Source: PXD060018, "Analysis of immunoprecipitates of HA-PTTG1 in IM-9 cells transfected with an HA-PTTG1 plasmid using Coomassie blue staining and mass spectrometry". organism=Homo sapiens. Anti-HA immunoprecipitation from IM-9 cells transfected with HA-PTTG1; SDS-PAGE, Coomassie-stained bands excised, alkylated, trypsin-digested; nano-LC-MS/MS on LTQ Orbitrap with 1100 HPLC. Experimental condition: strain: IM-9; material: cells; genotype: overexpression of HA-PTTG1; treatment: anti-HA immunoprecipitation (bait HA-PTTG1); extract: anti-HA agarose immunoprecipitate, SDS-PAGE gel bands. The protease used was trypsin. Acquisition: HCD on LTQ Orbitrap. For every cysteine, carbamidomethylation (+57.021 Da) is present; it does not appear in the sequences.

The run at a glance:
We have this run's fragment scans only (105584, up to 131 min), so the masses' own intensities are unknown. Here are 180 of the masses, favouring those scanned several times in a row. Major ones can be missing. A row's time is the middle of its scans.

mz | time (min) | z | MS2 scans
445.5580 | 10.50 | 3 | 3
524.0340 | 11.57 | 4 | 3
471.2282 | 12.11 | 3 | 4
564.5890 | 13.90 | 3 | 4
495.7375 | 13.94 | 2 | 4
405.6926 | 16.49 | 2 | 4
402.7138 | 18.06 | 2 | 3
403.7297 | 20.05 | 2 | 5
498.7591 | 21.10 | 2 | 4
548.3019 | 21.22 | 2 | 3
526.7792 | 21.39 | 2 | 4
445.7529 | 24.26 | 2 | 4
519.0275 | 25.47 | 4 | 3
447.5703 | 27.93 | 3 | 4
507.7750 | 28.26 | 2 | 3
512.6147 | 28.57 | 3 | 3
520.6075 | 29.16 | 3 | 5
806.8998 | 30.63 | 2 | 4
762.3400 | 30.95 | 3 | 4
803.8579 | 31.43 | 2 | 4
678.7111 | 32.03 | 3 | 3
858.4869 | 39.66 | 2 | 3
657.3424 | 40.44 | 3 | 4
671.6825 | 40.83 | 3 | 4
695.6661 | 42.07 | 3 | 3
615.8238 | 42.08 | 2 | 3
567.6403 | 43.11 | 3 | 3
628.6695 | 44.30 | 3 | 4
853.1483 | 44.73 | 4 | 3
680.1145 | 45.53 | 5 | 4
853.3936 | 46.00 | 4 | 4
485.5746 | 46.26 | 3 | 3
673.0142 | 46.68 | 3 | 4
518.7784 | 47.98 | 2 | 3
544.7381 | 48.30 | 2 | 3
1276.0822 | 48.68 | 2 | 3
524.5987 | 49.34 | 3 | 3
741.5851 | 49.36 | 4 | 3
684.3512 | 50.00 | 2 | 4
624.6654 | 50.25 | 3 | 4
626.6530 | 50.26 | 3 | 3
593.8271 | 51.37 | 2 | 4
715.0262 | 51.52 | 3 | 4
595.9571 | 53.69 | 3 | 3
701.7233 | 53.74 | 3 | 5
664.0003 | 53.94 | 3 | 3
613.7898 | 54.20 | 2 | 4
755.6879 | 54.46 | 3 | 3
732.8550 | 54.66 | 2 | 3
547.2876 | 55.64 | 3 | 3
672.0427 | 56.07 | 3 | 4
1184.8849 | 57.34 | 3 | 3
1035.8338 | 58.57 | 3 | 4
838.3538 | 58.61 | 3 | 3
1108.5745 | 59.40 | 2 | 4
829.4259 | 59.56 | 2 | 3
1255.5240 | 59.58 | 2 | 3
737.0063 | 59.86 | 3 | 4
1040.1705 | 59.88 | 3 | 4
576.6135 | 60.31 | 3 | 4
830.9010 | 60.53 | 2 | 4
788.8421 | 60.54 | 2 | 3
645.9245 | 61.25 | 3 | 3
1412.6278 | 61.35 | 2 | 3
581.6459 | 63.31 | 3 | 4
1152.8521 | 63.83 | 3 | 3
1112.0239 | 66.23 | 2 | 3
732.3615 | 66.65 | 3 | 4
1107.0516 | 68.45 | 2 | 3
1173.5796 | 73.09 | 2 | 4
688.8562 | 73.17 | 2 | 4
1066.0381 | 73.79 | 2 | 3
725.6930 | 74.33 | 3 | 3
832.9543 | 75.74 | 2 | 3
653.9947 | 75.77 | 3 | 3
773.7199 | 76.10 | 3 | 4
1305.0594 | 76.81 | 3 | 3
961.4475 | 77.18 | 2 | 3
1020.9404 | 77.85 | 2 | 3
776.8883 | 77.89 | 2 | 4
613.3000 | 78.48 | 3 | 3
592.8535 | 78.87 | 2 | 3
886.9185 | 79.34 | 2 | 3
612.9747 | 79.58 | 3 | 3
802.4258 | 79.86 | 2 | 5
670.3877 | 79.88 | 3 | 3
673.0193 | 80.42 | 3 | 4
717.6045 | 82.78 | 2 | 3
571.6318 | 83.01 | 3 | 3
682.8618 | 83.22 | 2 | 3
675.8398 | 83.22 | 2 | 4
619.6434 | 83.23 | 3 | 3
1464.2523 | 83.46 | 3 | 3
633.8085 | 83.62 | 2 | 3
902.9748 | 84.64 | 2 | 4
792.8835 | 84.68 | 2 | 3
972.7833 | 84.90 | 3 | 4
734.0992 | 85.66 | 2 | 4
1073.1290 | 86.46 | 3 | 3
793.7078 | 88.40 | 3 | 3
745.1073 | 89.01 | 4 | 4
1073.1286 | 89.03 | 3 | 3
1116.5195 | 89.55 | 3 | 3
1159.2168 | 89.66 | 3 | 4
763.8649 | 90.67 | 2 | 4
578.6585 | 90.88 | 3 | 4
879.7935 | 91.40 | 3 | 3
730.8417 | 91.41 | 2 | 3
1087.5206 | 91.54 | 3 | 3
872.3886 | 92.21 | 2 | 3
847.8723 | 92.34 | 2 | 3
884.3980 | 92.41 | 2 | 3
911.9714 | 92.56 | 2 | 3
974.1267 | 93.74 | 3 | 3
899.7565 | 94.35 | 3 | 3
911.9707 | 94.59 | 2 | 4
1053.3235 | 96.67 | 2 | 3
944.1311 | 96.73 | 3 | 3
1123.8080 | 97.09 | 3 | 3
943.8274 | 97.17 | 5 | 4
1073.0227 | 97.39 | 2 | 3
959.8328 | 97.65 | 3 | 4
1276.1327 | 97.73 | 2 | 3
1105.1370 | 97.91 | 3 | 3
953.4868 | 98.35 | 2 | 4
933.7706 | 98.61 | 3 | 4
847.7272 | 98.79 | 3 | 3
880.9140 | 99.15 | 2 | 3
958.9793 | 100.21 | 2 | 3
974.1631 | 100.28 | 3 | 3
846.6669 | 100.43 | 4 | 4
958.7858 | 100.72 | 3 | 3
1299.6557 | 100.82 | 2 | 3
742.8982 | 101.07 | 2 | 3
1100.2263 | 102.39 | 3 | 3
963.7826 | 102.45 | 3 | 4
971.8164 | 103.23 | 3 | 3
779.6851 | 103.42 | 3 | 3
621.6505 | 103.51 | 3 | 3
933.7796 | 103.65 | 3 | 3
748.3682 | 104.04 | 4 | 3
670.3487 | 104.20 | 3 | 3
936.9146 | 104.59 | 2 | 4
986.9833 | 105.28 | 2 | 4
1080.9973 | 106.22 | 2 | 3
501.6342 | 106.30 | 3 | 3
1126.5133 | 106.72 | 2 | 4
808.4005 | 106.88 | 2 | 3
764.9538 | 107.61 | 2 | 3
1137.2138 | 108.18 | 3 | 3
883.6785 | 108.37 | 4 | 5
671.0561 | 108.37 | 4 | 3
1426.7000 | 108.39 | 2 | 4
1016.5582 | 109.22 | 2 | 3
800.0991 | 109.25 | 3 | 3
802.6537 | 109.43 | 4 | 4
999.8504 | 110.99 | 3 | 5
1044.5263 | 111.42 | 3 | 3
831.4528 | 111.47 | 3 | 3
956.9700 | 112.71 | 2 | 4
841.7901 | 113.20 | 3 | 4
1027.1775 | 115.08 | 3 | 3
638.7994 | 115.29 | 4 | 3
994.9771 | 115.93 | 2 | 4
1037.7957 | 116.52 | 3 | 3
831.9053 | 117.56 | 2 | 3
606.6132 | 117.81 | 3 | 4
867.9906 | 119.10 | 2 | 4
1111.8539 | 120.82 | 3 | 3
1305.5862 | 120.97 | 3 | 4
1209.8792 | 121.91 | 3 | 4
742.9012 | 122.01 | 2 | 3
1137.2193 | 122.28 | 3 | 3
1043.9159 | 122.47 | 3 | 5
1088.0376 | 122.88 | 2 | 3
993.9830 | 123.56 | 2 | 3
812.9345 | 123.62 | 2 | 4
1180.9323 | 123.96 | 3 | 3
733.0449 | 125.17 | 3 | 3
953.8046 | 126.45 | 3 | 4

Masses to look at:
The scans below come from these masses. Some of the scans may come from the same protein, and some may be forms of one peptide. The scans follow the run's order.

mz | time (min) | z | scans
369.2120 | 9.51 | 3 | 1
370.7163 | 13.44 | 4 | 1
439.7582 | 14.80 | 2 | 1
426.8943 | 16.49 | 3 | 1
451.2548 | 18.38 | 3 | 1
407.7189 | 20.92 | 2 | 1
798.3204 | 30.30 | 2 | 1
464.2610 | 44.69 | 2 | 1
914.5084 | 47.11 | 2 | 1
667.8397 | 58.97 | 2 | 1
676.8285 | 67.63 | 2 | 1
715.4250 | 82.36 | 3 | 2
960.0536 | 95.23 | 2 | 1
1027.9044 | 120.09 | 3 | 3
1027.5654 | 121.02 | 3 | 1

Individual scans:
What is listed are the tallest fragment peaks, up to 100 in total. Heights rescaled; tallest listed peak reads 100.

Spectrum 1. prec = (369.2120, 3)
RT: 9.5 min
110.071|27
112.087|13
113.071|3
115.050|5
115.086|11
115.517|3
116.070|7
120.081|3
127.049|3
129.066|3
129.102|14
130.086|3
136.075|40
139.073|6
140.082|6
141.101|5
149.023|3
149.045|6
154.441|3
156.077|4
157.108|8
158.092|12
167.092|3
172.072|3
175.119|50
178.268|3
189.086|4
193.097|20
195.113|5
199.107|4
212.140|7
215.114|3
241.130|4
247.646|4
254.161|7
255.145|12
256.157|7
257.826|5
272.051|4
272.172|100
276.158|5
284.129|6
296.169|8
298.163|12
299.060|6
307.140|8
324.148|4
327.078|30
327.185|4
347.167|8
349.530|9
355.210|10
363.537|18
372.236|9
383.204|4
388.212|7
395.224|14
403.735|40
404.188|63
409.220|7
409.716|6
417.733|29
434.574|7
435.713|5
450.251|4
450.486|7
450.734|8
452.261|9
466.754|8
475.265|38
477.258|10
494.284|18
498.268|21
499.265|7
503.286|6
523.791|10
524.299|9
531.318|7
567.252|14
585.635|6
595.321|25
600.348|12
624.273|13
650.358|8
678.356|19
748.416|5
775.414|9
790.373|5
Peptide call: RPTRPPEPR
P(correct): 0.99
Peak assignments:
- 112.087: imm. R-NH3
- 157.108: y1-H2O
- 158.092: y1-NH3
- 175.119: y1
- 247.646: b4-NH3²⁺
- 254.161: b2
- 255.145: y2-NH3
- 256.157: b4²⁺
- 272.172: y2
- 296.169: b5-NH3²⁺
- 298.163: y5²⁺
- 355.210: b3
- 363.537: parent-NH3³⁺
- 383.204: y3-H2O
- 409.220: b7-NH3²⁺
- 417.733: b7²⁺
- 452.261: internal-PTRP
- 466.754: y8-NH3²⁺
- 475.265: y8²⁺
- 494.284: b4-NH3
- 498.268: y4
- 595.321: y5
- 678.356: internal-PTRPPE

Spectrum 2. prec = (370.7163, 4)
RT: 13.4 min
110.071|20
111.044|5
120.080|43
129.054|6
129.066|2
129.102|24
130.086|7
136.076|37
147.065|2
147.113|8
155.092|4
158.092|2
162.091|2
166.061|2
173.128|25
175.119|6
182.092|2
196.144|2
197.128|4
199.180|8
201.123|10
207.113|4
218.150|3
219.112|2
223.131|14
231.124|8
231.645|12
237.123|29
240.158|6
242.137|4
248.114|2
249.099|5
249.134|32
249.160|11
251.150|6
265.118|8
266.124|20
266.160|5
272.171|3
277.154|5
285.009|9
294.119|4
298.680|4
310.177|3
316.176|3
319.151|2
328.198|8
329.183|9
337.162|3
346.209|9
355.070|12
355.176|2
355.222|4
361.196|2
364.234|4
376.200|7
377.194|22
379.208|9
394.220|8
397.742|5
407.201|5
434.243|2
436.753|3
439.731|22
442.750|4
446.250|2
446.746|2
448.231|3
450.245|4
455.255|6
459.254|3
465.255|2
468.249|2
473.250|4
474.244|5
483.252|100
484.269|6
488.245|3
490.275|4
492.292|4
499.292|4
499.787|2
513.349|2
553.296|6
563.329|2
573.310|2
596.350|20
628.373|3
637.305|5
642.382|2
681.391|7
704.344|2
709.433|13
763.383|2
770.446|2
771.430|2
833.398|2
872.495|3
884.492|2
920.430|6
Peptide call: KHQITYLIHQAK
P(correct): 0.99
Peak assignments:
- 110.071: imm. H
- 129.102: y1-H2O
- 130.086: y1-NH3
- 136.076: imm. Y
- 147.113: y1
- 201.123: y2-NH3
- 218.150: y2
- 242.137: y4²⁺
- 249.134: b2-NH3
- 266.160: b2
- 298.680: y5²⁺
- 328.198: y3-H2O
- 329.183: y3-NH3
- 337.162: internal-HQA
- 346.209: y3
- 355.222: y6²⁺
- 364.234: internal-LIH
- 377.194: b3-NH3
- 379.208: internal-HQI
- 394.220: b3
- 434.243: b7-NH3²⁺
- 436.753: y7²⁺
- 442.750: b7²⁺
- 450.245: internal-IHQA
- 465.255: y4-H2O
- 490.275: b4-NH3
- 492.292: internal-LIHQ
- 499.292: b8²⁺
- 596.350: y5
- 709.433: y6
- 872.495: y7
- 884.492: b7

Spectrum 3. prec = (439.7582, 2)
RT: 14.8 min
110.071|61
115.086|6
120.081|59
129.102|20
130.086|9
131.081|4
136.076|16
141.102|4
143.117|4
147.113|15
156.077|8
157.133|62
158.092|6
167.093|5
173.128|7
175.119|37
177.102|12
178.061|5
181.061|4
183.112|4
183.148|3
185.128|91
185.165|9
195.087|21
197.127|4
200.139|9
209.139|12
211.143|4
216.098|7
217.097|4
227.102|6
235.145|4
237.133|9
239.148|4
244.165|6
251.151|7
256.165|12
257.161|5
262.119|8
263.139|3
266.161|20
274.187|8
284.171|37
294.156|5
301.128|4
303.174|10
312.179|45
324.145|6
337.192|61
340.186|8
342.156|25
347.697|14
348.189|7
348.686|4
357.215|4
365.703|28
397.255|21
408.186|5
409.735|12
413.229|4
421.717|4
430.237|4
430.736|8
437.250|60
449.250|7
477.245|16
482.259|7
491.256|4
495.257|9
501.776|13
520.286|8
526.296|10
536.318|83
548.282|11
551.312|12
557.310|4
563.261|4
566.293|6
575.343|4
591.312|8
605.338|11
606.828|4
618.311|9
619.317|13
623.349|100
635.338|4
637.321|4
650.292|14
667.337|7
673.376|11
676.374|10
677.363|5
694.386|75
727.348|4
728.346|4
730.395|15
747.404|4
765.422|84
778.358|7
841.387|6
Peptide call: IAAPELHK
P(correct): 0.99
Peak assignments:
- 110.071: imm. H
- 129.102: y1-H2O
- 130.086: y1-NH3
- 147.113: y1
- 157.133: a2
- 185.128: b2
- 227.102: internal-PE
- 251.151: internal-LH
- 256.165: b3
- 266.161: y2-H2O
- 284.171: y2
- 303.174: y5-H2O²⁺
- 312.179: y5²⁺
- 340.186: internal-PEL
- 347.697: y6²⁺
- 397.255: y3
- 477.245: internal-PELH
- 482.259: b5
- 526.296: y4
- 605.338: y5-H2O
- 623.349: y5
- 676.374: y6-H2O
- 677.363: y6-NH3
- 694.386: y6
- 765.422: y7

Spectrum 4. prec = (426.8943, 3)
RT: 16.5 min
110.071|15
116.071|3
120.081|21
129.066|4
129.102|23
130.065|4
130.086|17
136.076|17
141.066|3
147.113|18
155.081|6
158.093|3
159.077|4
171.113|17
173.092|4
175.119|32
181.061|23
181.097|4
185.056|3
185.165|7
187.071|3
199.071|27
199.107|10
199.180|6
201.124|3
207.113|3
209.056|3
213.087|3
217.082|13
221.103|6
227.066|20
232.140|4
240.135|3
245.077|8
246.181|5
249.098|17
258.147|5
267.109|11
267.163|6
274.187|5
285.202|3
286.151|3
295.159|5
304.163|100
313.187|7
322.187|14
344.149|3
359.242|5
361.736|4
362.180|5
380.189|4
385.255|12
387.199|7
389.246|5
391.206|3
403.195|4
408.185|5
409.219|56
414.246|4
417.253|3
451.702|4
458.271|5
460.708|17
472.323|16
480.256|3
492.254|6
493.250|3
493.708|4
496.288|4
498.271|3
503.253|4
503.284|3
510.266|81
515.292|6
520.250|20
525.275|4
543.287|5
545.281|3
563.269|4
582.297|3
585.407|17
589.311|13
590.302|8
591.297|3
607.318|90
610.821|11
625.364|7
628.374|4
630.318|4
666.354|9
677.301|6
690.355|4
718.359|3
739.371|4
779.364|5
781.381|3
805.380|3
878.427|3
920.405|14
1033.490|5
Peptide call: RKEFEDDLVK
P(correct): 0.90
Peak assignments:
- 120.081: imm. F
- 129.102: y1-H2O
- 130.086: y1-NH3
- 147.113: y1
- 246.181: y2
- 285.202: b2
- 295.159: y5²⁺
- 403.195: b6²⁺
- 414.246: b3
- 451.702: b7-H2O²⁺
- 460.708: b7²⁺
- 589.311: y5
- 690.355: b5
- 718.359: y6
- 805.380: b6
- 920.405: b7
- 1033.490: b8
Likely also present: EHLLLAR [z=2] - y1 175.119, b2 267.109, y3 359.242, b3 380.189, y4 472.323, y5 585.407

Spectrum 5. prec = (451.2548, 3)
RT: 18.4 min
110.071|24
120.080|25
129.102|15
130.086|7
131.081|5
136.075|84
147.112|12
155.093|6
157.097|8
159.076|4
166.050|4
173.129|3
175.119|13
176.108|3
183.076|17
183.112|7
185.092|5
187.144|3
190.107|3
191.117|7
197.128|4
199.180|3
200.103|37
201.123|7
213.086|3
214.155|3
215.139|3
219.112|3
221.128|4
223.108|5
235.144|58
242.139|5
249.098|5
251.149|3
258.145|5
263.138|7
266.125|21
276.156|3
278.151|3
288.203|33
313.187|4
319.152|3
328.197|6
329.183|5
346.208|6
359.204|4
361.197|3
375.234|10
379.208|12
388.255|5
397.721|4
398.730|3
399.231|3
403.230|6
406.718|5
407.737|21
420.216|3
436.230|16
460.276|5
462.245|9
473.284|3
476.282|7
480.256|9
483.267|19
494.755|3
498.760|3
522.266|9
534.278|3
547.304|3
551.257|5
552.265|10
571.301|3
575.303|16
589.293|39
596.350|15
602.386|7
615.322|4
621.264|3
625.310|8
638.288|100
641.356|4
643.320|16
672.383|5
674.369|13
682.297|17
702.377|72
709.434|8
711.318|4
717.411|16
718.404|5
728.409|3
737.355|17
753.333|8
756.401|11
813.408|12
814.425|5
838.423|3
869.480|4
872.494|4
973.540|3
Compared with scan 2, the neutral mass is about 128.09 Da lighter. The peaks in common include that scan's y1, y3, y4²⁺, y5, y6 and y7. Shifted by that mass: that scan's b3 to 266.125 (b2 here), b7 to 756.401 (b6 here).
Peptide call: HQITYLIHQAK
P(correct): 0.99
Peak assignments:
- 110.071: imm. H
- 129.102: y1-H2O
- 130.086: y1-NH3
- 136.075: imm. Y
- 147.112: y1
- 190.107: b3²⁺
- 201.123: y2-NH3
- 242.139: y4²⁺
- 249.098: b2-NH3
- 266.125: b2
- 328.197: y3-H2O
- 329.183: y3-NH3
- 346.208: y3
- 361.197: b3-H2O
- 379.208: b3
- 462.245: b4-H2O
- 480.256: b4
- 483.267: y4
- 596.350: y5
- 615.322: a5
- 625.310: b5-H2O
- 643.320: b5
- 709.434: y6
- 728.409: a6
- 756.401: b6
- 869.480: b7
- 872.494: y7
- 973.540: y8
Likely also present: YVSDNFR [z=2] - y1 175.119, b2 263.138, y3 436.230, y4 551.257, y5 638.288, y6 737.355

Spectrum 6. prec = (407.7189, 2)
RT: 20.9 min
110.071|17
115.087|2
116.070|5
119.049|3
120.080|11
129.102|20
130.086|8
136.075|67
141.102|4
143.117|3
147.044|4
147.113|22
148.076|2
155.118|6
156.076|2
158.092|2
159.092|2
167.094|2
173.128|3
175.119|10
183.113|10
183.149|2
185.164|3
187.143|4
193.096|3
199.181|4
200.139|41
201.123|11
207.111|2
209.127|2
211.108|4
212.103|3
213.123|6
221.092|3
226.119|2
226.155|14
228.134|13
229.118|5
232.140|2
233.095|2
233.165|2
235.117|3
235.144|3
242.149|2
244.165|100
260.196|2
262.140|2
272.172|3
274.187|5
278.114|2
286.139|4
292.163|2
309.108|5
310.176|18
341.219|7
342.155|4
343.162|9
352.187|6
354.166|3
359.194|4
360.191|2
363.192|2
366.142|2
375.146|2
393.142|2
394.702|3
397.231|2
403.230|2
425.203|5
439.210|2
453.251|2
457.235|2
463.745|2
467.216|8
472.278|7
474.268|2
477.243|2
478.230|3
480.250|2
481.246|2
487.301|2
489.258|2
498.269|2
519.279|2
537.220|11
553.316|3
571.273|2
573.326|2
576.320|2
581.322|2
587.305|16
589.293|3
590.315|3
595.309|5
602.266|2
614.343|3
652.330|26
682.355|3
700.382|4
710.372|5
Peptide call: NLDIDPK
P(correct): 0.99
Peak assignments:
- 129.102: y1-H2O
- 130.086: y1-NH3
- 147.113: y1
- 200.139: a2
- 211.108: b2-NH3
- 226.155: y2-H2O
- 228.134: b2
- 244.165: y2
- 343.162: b3
- 359.194: y3
- 472.278: y4
- 571.273: b5
- 587.305: y5
- 700.382: y6

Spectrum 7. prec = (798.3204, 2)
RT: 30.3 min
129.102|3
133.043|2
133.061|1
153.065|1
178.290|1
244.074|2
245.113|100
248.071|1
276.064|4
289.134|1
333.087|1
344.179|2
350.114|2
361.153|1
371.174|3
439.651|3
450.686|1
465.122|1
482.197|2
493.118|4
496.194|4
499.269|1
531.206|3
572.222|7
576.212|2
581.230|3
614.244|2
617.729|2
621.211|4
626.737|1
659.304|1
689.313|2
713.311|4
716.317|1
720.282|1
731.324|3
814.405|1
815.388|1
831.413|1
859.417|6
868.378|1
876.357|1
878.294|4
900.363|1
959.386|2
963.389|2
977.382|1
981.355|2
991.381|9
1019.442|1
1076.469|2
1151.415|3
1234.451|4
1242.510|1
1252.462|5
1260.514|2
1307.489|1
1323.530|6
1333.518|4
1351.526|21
Peptide call: DCGCKPCICTVPE
P(correct): 0.99
Peak assignments:
- 133.043: imm. C(cam)
- 245.113: y2
- 248.071: a2
- 276.064: b2
- 289.134: internal-CK
- 333.087: b3
- 344.179: y3
- 361.153: internal-CTV
- 371.174: internal-PCI
- 439.651: b7²⁺
- 465.122: a4
- 493.118: b4
- 496.194: b8²⁺
- 499.269: internal-KPCI
- 531.206: internal-PCIC
- 576.212: b9²⁺
- 617.729: b10-H2O²⁺
- 621.211: b5
- 626.737: b10²⁺
- 731.324: internal-PCICTV
- 878.294: b7
- 963.389: a8
- 991.381: b8
- 1151.415: b9
- 1234.451: b10-H2O
- 1252.462: b10
- 1323.530: a11
- 1333.518: b11-H2O
- 1351.526: b11

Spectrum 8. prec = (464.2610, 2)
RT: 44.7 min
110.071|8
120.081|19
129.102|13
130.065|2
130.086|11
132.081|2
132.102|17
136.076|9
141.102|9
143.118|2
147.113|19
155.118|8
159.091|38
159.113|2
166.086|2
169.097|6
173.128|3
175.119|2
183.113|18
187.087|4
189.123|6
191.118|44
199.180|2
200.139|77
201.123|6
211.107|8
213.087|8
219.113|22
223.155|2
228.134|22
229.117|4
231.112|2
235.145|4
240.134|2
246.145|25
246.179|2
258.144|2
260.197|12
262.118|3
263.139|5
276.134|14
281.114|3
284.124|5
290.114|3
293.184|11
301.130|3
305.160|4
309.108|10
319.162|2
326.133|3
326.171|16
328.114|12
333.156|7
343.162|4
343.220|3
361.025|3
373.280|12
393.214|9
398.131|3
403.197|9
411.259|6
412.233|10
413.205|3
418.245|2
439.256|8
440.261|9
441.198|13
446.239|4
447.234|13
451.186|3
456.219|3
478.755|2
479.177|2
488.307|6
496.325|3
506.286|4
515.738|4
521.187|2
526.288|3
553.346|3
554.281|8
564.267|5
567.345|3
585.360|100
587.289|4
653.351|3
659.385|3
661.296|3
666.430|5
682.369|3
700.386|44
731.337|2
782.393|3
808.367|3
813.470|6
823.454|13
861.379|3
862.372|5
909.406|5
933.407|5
Relative to scan 6, the neutral mass is about 113.08 Da heavier. The peaks in common include that scan's b2 and b3. Shifted by that mass: scan 6's y1 to 260.197 (y2 here), y4 to 585.360 (y5 here), y5 to 700.386 (y6 here), y6 to 813.470 (y7 here).
Peptide call: NLDIDPKL
P(correct): 0.95
Peak assignments:
- 132.102: y1
- 200.139: a2
- 211.107: b2-NH3
- 228.134: b2
- 260.197: y2
- 293.184: y5²⁺
- 326.133: b3-NH3
- 326.171: internal-IDP
- 343.162: b3
- 441.198: internal-DIDP
- 567.345: y5-H2O
- 585.360: y5
- 700.386: y6
- 813.470: y7

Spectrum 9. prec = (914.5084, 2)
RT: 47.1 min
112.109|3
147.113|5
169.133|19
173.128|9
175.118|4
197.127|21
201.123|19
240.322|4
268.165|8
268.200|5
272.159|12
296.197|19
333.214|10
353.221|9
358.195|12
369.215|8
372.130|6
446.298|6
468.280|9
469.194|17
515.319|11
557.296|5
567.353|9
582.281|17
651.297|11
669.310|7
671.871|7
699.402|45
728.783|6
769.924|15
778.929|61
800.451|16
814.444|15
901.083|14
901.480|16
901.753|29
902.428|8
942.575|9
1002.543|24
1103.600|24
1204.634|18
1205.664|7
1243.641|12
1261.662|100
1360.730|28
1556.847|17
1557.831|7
Peptide call: SLAPVVGTTTTTPSPSAIK
P(correct): 0.99
Peak assignments:
- 147.113: y1
- 169.133: internal-PV-CO
- 173.128: a2
- 197.127: internal-PV
- 201.123: b2
- 268.165: internal-APV
- 272.159: b3
- 296.197: internal-PVV
- 369.215: b4
- 468.280: b5
- 515.319: y5
- 567.353: b6
- 671.871: y14-H2O²⁺
- 699.402: y7
- 769.924: y16-H2O²⁺
- 778.929: y16²⁺
- 800.451: y8
- 814.444: y17²⁺
- 1002.543: y10
- 1103.600: y11
- 1204.634: y12
- 1243.641: y13-H2O
- 1261.662: y13
- 1360.730: y14
- 1556.847: y16

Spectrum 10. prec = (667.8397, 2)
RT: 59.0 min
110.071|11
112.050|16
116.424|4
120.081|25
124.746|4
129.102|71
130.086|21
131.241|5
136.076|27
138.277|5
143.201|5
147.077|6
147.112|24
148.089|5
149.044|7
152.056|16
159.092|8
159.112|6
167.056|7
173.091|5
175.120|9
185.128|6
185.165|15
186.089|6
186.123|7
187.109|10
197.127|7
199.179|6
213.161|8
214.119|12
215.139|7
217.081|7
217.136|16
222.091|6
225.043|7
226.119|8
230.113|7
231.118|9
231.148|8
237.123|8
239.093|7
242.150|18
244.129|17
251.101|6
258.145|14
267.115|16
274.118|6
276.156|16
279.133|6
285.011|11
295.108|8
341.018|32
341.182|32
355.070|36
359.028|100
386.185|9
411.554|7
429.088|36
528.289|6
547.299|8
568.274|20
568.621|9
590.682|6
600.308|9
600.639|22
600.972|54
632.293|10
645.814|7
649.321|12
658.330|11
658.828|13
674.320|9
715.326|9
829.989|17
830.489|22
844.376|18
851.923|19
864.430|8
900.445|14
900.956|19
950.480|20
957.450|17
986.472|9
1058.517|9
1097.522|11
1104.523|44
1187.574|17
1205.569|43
Peptide call: KTFLEFYEEK via the M+1 peak
P(correct): 0.99
Peak assignments:
- 120.081: imm. F
- 129.102: y1-H2O
- 130.086: y1-NH3
- 136.076: imm. Y
- 147.112: y1
- 258.145: y2-H2O
- 276.156: y2
- 658.330: parent-H2O²⁺
- 658.828: parent-NH3²⁺
- 715.326: y5
- 844.376: y6
- 957.450: y7
- 1058.517: b8
- 1104.523: y8
- 1187.574: b9
- 1205.569: y9

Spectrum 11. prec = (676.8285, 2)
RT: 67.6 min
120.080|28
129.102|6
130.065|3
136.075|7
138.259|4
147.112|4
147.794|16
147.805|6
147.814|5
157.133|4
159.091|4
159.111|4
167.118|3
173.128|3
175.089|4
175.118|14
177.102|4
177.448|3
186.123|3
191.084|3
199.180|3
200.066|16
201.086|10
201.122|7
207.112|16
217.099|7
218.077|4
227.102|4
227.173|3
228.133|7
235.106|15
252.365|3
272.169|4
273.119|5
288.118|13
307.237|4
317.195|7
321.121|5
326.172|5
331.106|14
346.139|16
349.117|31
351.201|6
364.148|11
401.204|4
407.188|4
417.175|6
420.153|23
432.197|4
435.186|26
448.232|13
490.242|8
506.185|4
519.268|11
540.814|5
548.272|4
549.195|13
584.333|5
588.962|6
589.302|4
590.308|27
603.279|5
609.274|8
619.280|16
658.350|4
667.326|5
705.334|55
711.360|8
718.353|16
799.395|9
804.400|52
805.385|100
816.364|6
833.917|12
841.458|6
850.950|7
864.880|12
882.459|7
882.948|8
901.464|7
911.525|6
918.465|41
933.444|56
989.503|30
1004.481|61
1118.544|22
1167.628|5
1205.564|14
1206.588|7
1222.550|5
Peptide call: FSEAISVEWER
P(correct): 0.99
Peak assignments:
- 120.080: imm. F
- 159.091: imm. W
- 175.118: y1
- 207.112: a2
- 217.099: b2-H2O
- 235.106: b2
- 288.118: internal-SEA
- 346.139: b3-H2O
- 364.148: b3
- 401.204: internal-SEAI
- 407.188: a4
- 417.175: b4-H2O
- 435.186: b4
- 490.242: y3
- 548.272: b5
- 619.280: y4
- 718.353: y5
- 805.385: y6
- 918.465: y7
- 989.503: y8
- 1118.544: y9
- 1205.564: y10

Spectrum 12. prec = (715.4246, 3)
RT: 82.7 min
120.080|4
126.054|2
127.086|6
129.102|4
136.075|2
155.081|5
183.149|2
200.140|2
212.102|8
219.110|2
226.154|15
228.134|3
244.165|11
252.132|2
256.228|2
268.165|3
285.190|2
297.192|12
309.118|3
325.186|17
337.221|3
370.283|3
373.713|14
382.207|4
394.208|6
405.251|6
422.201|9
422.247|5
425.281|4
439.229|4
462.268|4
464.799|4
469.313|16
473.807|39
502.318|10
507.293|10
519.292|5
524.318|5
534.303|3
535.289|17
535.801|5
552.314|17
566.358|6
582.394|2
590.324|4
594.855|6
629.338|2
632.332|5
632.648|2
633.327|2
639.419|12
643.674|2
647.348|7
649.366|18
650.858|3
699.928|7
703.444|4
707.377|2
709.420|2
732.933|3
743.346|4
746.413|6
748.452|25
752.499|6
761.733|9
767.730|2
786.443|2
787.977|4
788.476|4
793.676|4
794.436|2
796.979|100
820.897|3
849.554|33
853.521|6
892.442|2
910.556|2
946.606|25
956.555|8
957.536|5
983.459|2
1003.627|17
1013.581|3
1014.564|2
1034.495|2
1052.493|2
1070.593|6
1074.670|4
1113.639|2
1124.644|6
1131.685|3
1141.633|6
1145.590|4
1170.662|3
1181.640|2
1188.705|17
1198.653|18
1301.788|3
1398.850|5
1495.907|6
Peptide call: GPGLNLPPPIGGAGPPLGLPKPK
P(correct): 0.85
Lower-ranked matches: PGGLNLPPPIGGAGPPLGLPKPK - 0.10
These differ by one swap of neighbours.
Peak assignments (first sequence):
- 127.086: a2
- 129.102: y1-H2O
- 155.081: b2
- 200.140: internal-LN-CO
- 212.102: b3
- 226.154: y2-H2O
- 228.134: internal-LN
- 244.165: y2
- 252.132: internal-GPP
- 268.165: internal-PGL
- 297.192: a4
- 325.186: b4
- 382.207: internal-PGLN
- 405.251: internal-LPPP
- 422.201: b5-NH3
- 425.281: y8²⁺
- 439.229: b5
- 462.268: internal-PPPIG
- 469.313: y4
- 473.807: y9²⁺
- 502.318: y10²⁺
- 519.292: internal-PPPIGG
- 524.318: a6
- 534.303: b6-H2O
- 535.289: b6-NH3
- 552.314: b6
- 582.394: y5
- 594.855: y13²⁺
- 632.332: b7-NH3
- 639.419: y6
- 649.366: b7
- 699.928: y15²⁺
- 709.420: parent-H2O³⁺
- 746.413: b8
- 748.452: y16²⁺
- 752.499: y7
- 796.979: y17²⁺
- 849.554: y8
- 853.521: y18²⁺
- 946.606: y9
- 956.555: b10
- 1003.627: y10
- 1013.581: b11
- 1070.593: b12
- 1074.670: y11
- 1113.639: a13
- 1131.685: y12
- 1141.633: b13
- 1170.662: a14
- 1181.640: b14-NH3
- 1188.705: y13
- 1198.653: b14
- 1301.788: y14
- 1398.850: y15
- 1495.907: y16

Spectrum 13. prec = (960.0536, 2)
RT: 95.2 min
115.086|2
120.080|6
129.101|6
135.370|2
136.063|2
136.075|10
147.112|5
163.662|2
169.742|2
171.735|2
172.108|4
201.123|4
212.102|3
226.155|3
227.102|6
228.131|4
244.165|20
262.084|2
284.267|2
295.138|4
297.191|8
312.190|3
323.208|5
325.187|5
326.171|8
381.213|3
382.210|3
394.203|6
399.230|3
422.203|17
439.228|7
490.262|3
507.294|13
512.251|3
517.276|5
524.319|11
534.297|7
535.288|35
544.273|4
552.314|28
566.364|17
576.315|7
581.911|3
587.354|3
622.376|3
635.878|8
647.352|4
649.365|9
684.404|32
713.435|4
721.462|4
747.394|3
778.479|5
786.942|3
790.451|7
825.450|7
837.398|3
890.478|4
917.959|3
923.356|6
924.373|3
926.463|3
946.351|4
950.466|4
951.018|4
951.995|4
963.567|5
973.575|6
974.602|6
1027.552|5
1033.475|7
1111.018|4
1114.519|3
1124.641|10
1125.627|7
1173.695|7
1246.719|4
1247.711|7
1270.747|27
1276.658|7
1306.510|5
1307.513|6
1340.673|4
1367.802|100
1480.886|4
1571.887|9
Against scan 12, this peptide measures about 225.16 Da lighter. The peaks in common include that scan's b3, b4, b5, b6, b7 and y2. Shifted by that mass, divided by the ion's charge: that scan's y9 to 721.462 (y7 here), y10 to 778.479 (y8 here), y13 to 963.567 (y11 here), y15 to 1173.695 (y13 here), y15²⁺ to 587.354 (y13²⁺ here).
Peptide call: GPGLNLPPPIGGAGPPLGLPK
P(correct): 0.99
Peak assignments:
- 129.101: y1-H2O
- 147.112: y1
- 212.102: b3
- 226.155: y2-H2O
- 244.165: y2
- 297.191: a4
- 325.187: b4
- 382.210: internal-PGLN
- 422.203: b5-NH3
- 439.228: b5
- 524.319: a6
- 534.297: b6-H2O
- 535.288: b6-NH3
- 552.314: b6
- 587.354: y13²⁺
- 635.878: y14²⁺
- 649.365: b7
- 684.404: y15²⁺
- 721.462: y7
- 778.479: y8
- 963.567: y11
- 1173.695: y13
- 1270.747: y14
- 1367.802: y15
- 1480.886: y16

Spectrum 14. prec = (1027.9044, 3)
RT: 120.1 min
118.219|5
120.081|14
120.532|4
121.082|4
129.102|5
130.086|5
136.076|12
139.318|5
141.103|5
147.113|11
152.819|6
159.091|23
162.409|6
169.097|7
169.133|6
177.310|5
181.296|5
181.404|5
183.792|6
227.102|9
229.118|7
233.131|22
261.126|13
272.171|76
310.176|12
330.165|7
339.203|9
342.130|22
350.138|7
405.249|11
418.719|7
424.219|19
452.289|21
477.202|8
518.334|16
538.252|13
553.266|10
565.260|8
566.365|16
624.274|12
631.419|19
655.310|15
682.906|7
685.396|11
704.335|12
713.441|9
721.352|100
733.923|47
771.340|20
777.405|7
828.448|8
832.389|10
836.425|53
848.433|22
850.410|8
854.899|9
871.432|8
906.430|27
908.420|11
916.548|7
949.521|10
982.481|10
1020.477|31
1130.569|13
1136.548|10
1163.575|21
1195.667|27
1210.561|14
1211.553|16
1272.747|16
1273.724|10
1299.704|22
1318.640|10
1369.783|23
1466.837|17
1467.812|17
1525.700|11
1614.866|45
Peptide call: GPALLPPPPQM(ox)LAPAFPPPLLLPPPTGDPR via the M+1 peak
P(correct): 0.65
Lower-ranked matches: GPALLPPPP(ox)QMLAPAFPPPLLLPPPTGDPR via the M+1 peak - 0.05; GPALLP(ox)PPPQMLAPAFPPPLLLPPPTGDPR via the M+1 peak - 0.05; GPALLPP(ox)PPQMLAPAFPPPLLLPPPTGDPR via the M+1 peak - 0.05
Positional isomers that this scan does not fully resolve.
Peak assignments (first sequence):
- 120.081: imm. F
- 141.103: internal-PA-CO
- 169.097: internal-PA
- 233.131: internal-M(ox)L-CO
- 261.126: internal-M(ox)L
- 272.171: y2
- 339.203: b4
- 405.249: internal-LPPP
- 418.719: y8²⁺
- 452.289: b5
- 518.334: internal-PPPLL
- 565.260: internal-PPPTGD
- 631.419: internal-PPPLLL
- 685.396: y13²⁺
- 721.352: y7-H2O
- 733.923: y14²⁺
- 836.425: y8
- 949.521: y9
- 1272.747: y12
- 1299.704: b13
- 1369.783: y13
- 1466.837: y14
- 1467.812: b15
- 1614.866: b16

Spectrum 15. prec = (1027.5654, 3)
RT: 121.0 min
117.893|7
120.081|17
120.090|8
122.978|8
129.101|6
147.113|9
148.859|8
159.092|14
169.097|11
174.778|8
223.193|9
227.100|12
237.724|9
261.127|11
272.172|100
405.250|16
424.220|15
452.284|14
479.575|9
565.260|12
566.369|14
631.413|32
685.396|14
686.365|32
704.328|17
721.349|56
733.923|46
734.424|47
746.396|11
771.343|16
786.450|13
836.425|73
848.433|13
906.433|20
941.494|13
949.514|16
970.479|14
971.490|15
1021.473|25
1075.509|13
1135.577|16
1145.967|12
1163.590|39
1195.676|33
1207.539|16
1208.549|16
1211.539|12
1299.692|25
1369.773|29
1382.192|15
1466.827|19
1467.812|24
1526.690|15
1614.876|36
Peptide call: GPALLPPPPQM(ox)LAPAFPPPLLLPPPTGDPR
P(correct): 0.30
Peak assignments:
- 120.081: imm. F
- 169.097: internal-PA
- 261.127: internal-M(ox)L
- 272.172: y2
- 405.250: internal-LPPP
- 452.284: b5
- 565.260: internal-PPPTGD
- 631.413: internal-PPPLLL
- 685.396: y13²⁺
- 721.349: y7-H2O
- 733.923: y14²⁺
- 734.424: y14²⁺ iso1
- 836.425: y8
- 949.514: y9
- 1299.692: b13
- 1369.773: y13
- 1466.827: y14
- 1467.812: b15
- 1614.876: b16

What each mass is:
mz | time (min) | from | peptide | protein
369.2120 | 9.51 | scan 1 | RPTRPPEPR | LARP1
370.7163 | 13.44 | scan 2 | KHQITYLIHQAK | PRCC
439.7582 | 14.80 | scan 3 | IAAPELHK | PRCC
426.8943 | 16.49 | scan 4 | RKEFEDDLVK | RNMT
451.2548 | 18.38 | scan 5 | HQITYLIHQAK | PRCC
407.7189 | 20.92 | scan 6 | NLDIDPK | LARP1
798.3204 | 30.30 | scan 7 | DCGCKPCICTVPE | -
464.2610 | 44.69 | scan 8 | NLDIDPKL | LARP1
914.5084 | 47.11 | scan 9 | SLAPVVGTTTTTPSPSAIK | PRCC
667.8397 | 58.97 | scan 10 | KTFLEFYEEK via the M+1 peak | RNMT
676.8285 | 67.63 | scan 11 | FSEAISVEWER | -
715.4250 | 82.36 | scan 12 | GPGLNLPPPIGGAGPPLGLPKPK | PRCC
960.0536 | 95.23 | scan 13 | GPGLNLPPPIGGAGPPLGLPK | PRCC
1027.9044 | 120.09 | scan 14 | GPALLPPPPQM(ox)LAPAFPPPLLLPPPTGDPR via the M+1 peak (site uncertain) | PRCC
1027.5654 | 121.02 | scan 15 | GPALLPPPPQM(ox)LAPAFPPPLLLPPPTGDPR (only a guess) | PRCC, if the peptide is right

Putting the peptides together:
- Scans 1, 6 and 8: 3 peptides of La-related protein 1 (LARP1, Q6PKG0). These scans cover residues 271-279 and 1004-1011 of its 1096 residues.
- Scans 2, 3, 5, 9, 12, 13 and 14: 7 peptides of Proline-rich protein PRCC (PRCC, Q92733). These scans cover residues 47-76, 117-139, 147-154, 228-246 and 454-465 of its 491 residues. Scan 15 may belong here too.
- Scans 4 and 10: 2 peptides of mRNA cap guanine-N(7) methyltransferase (RNMT, O43148). These scans cover residues 59-68 and 393-402 of its 476 residues.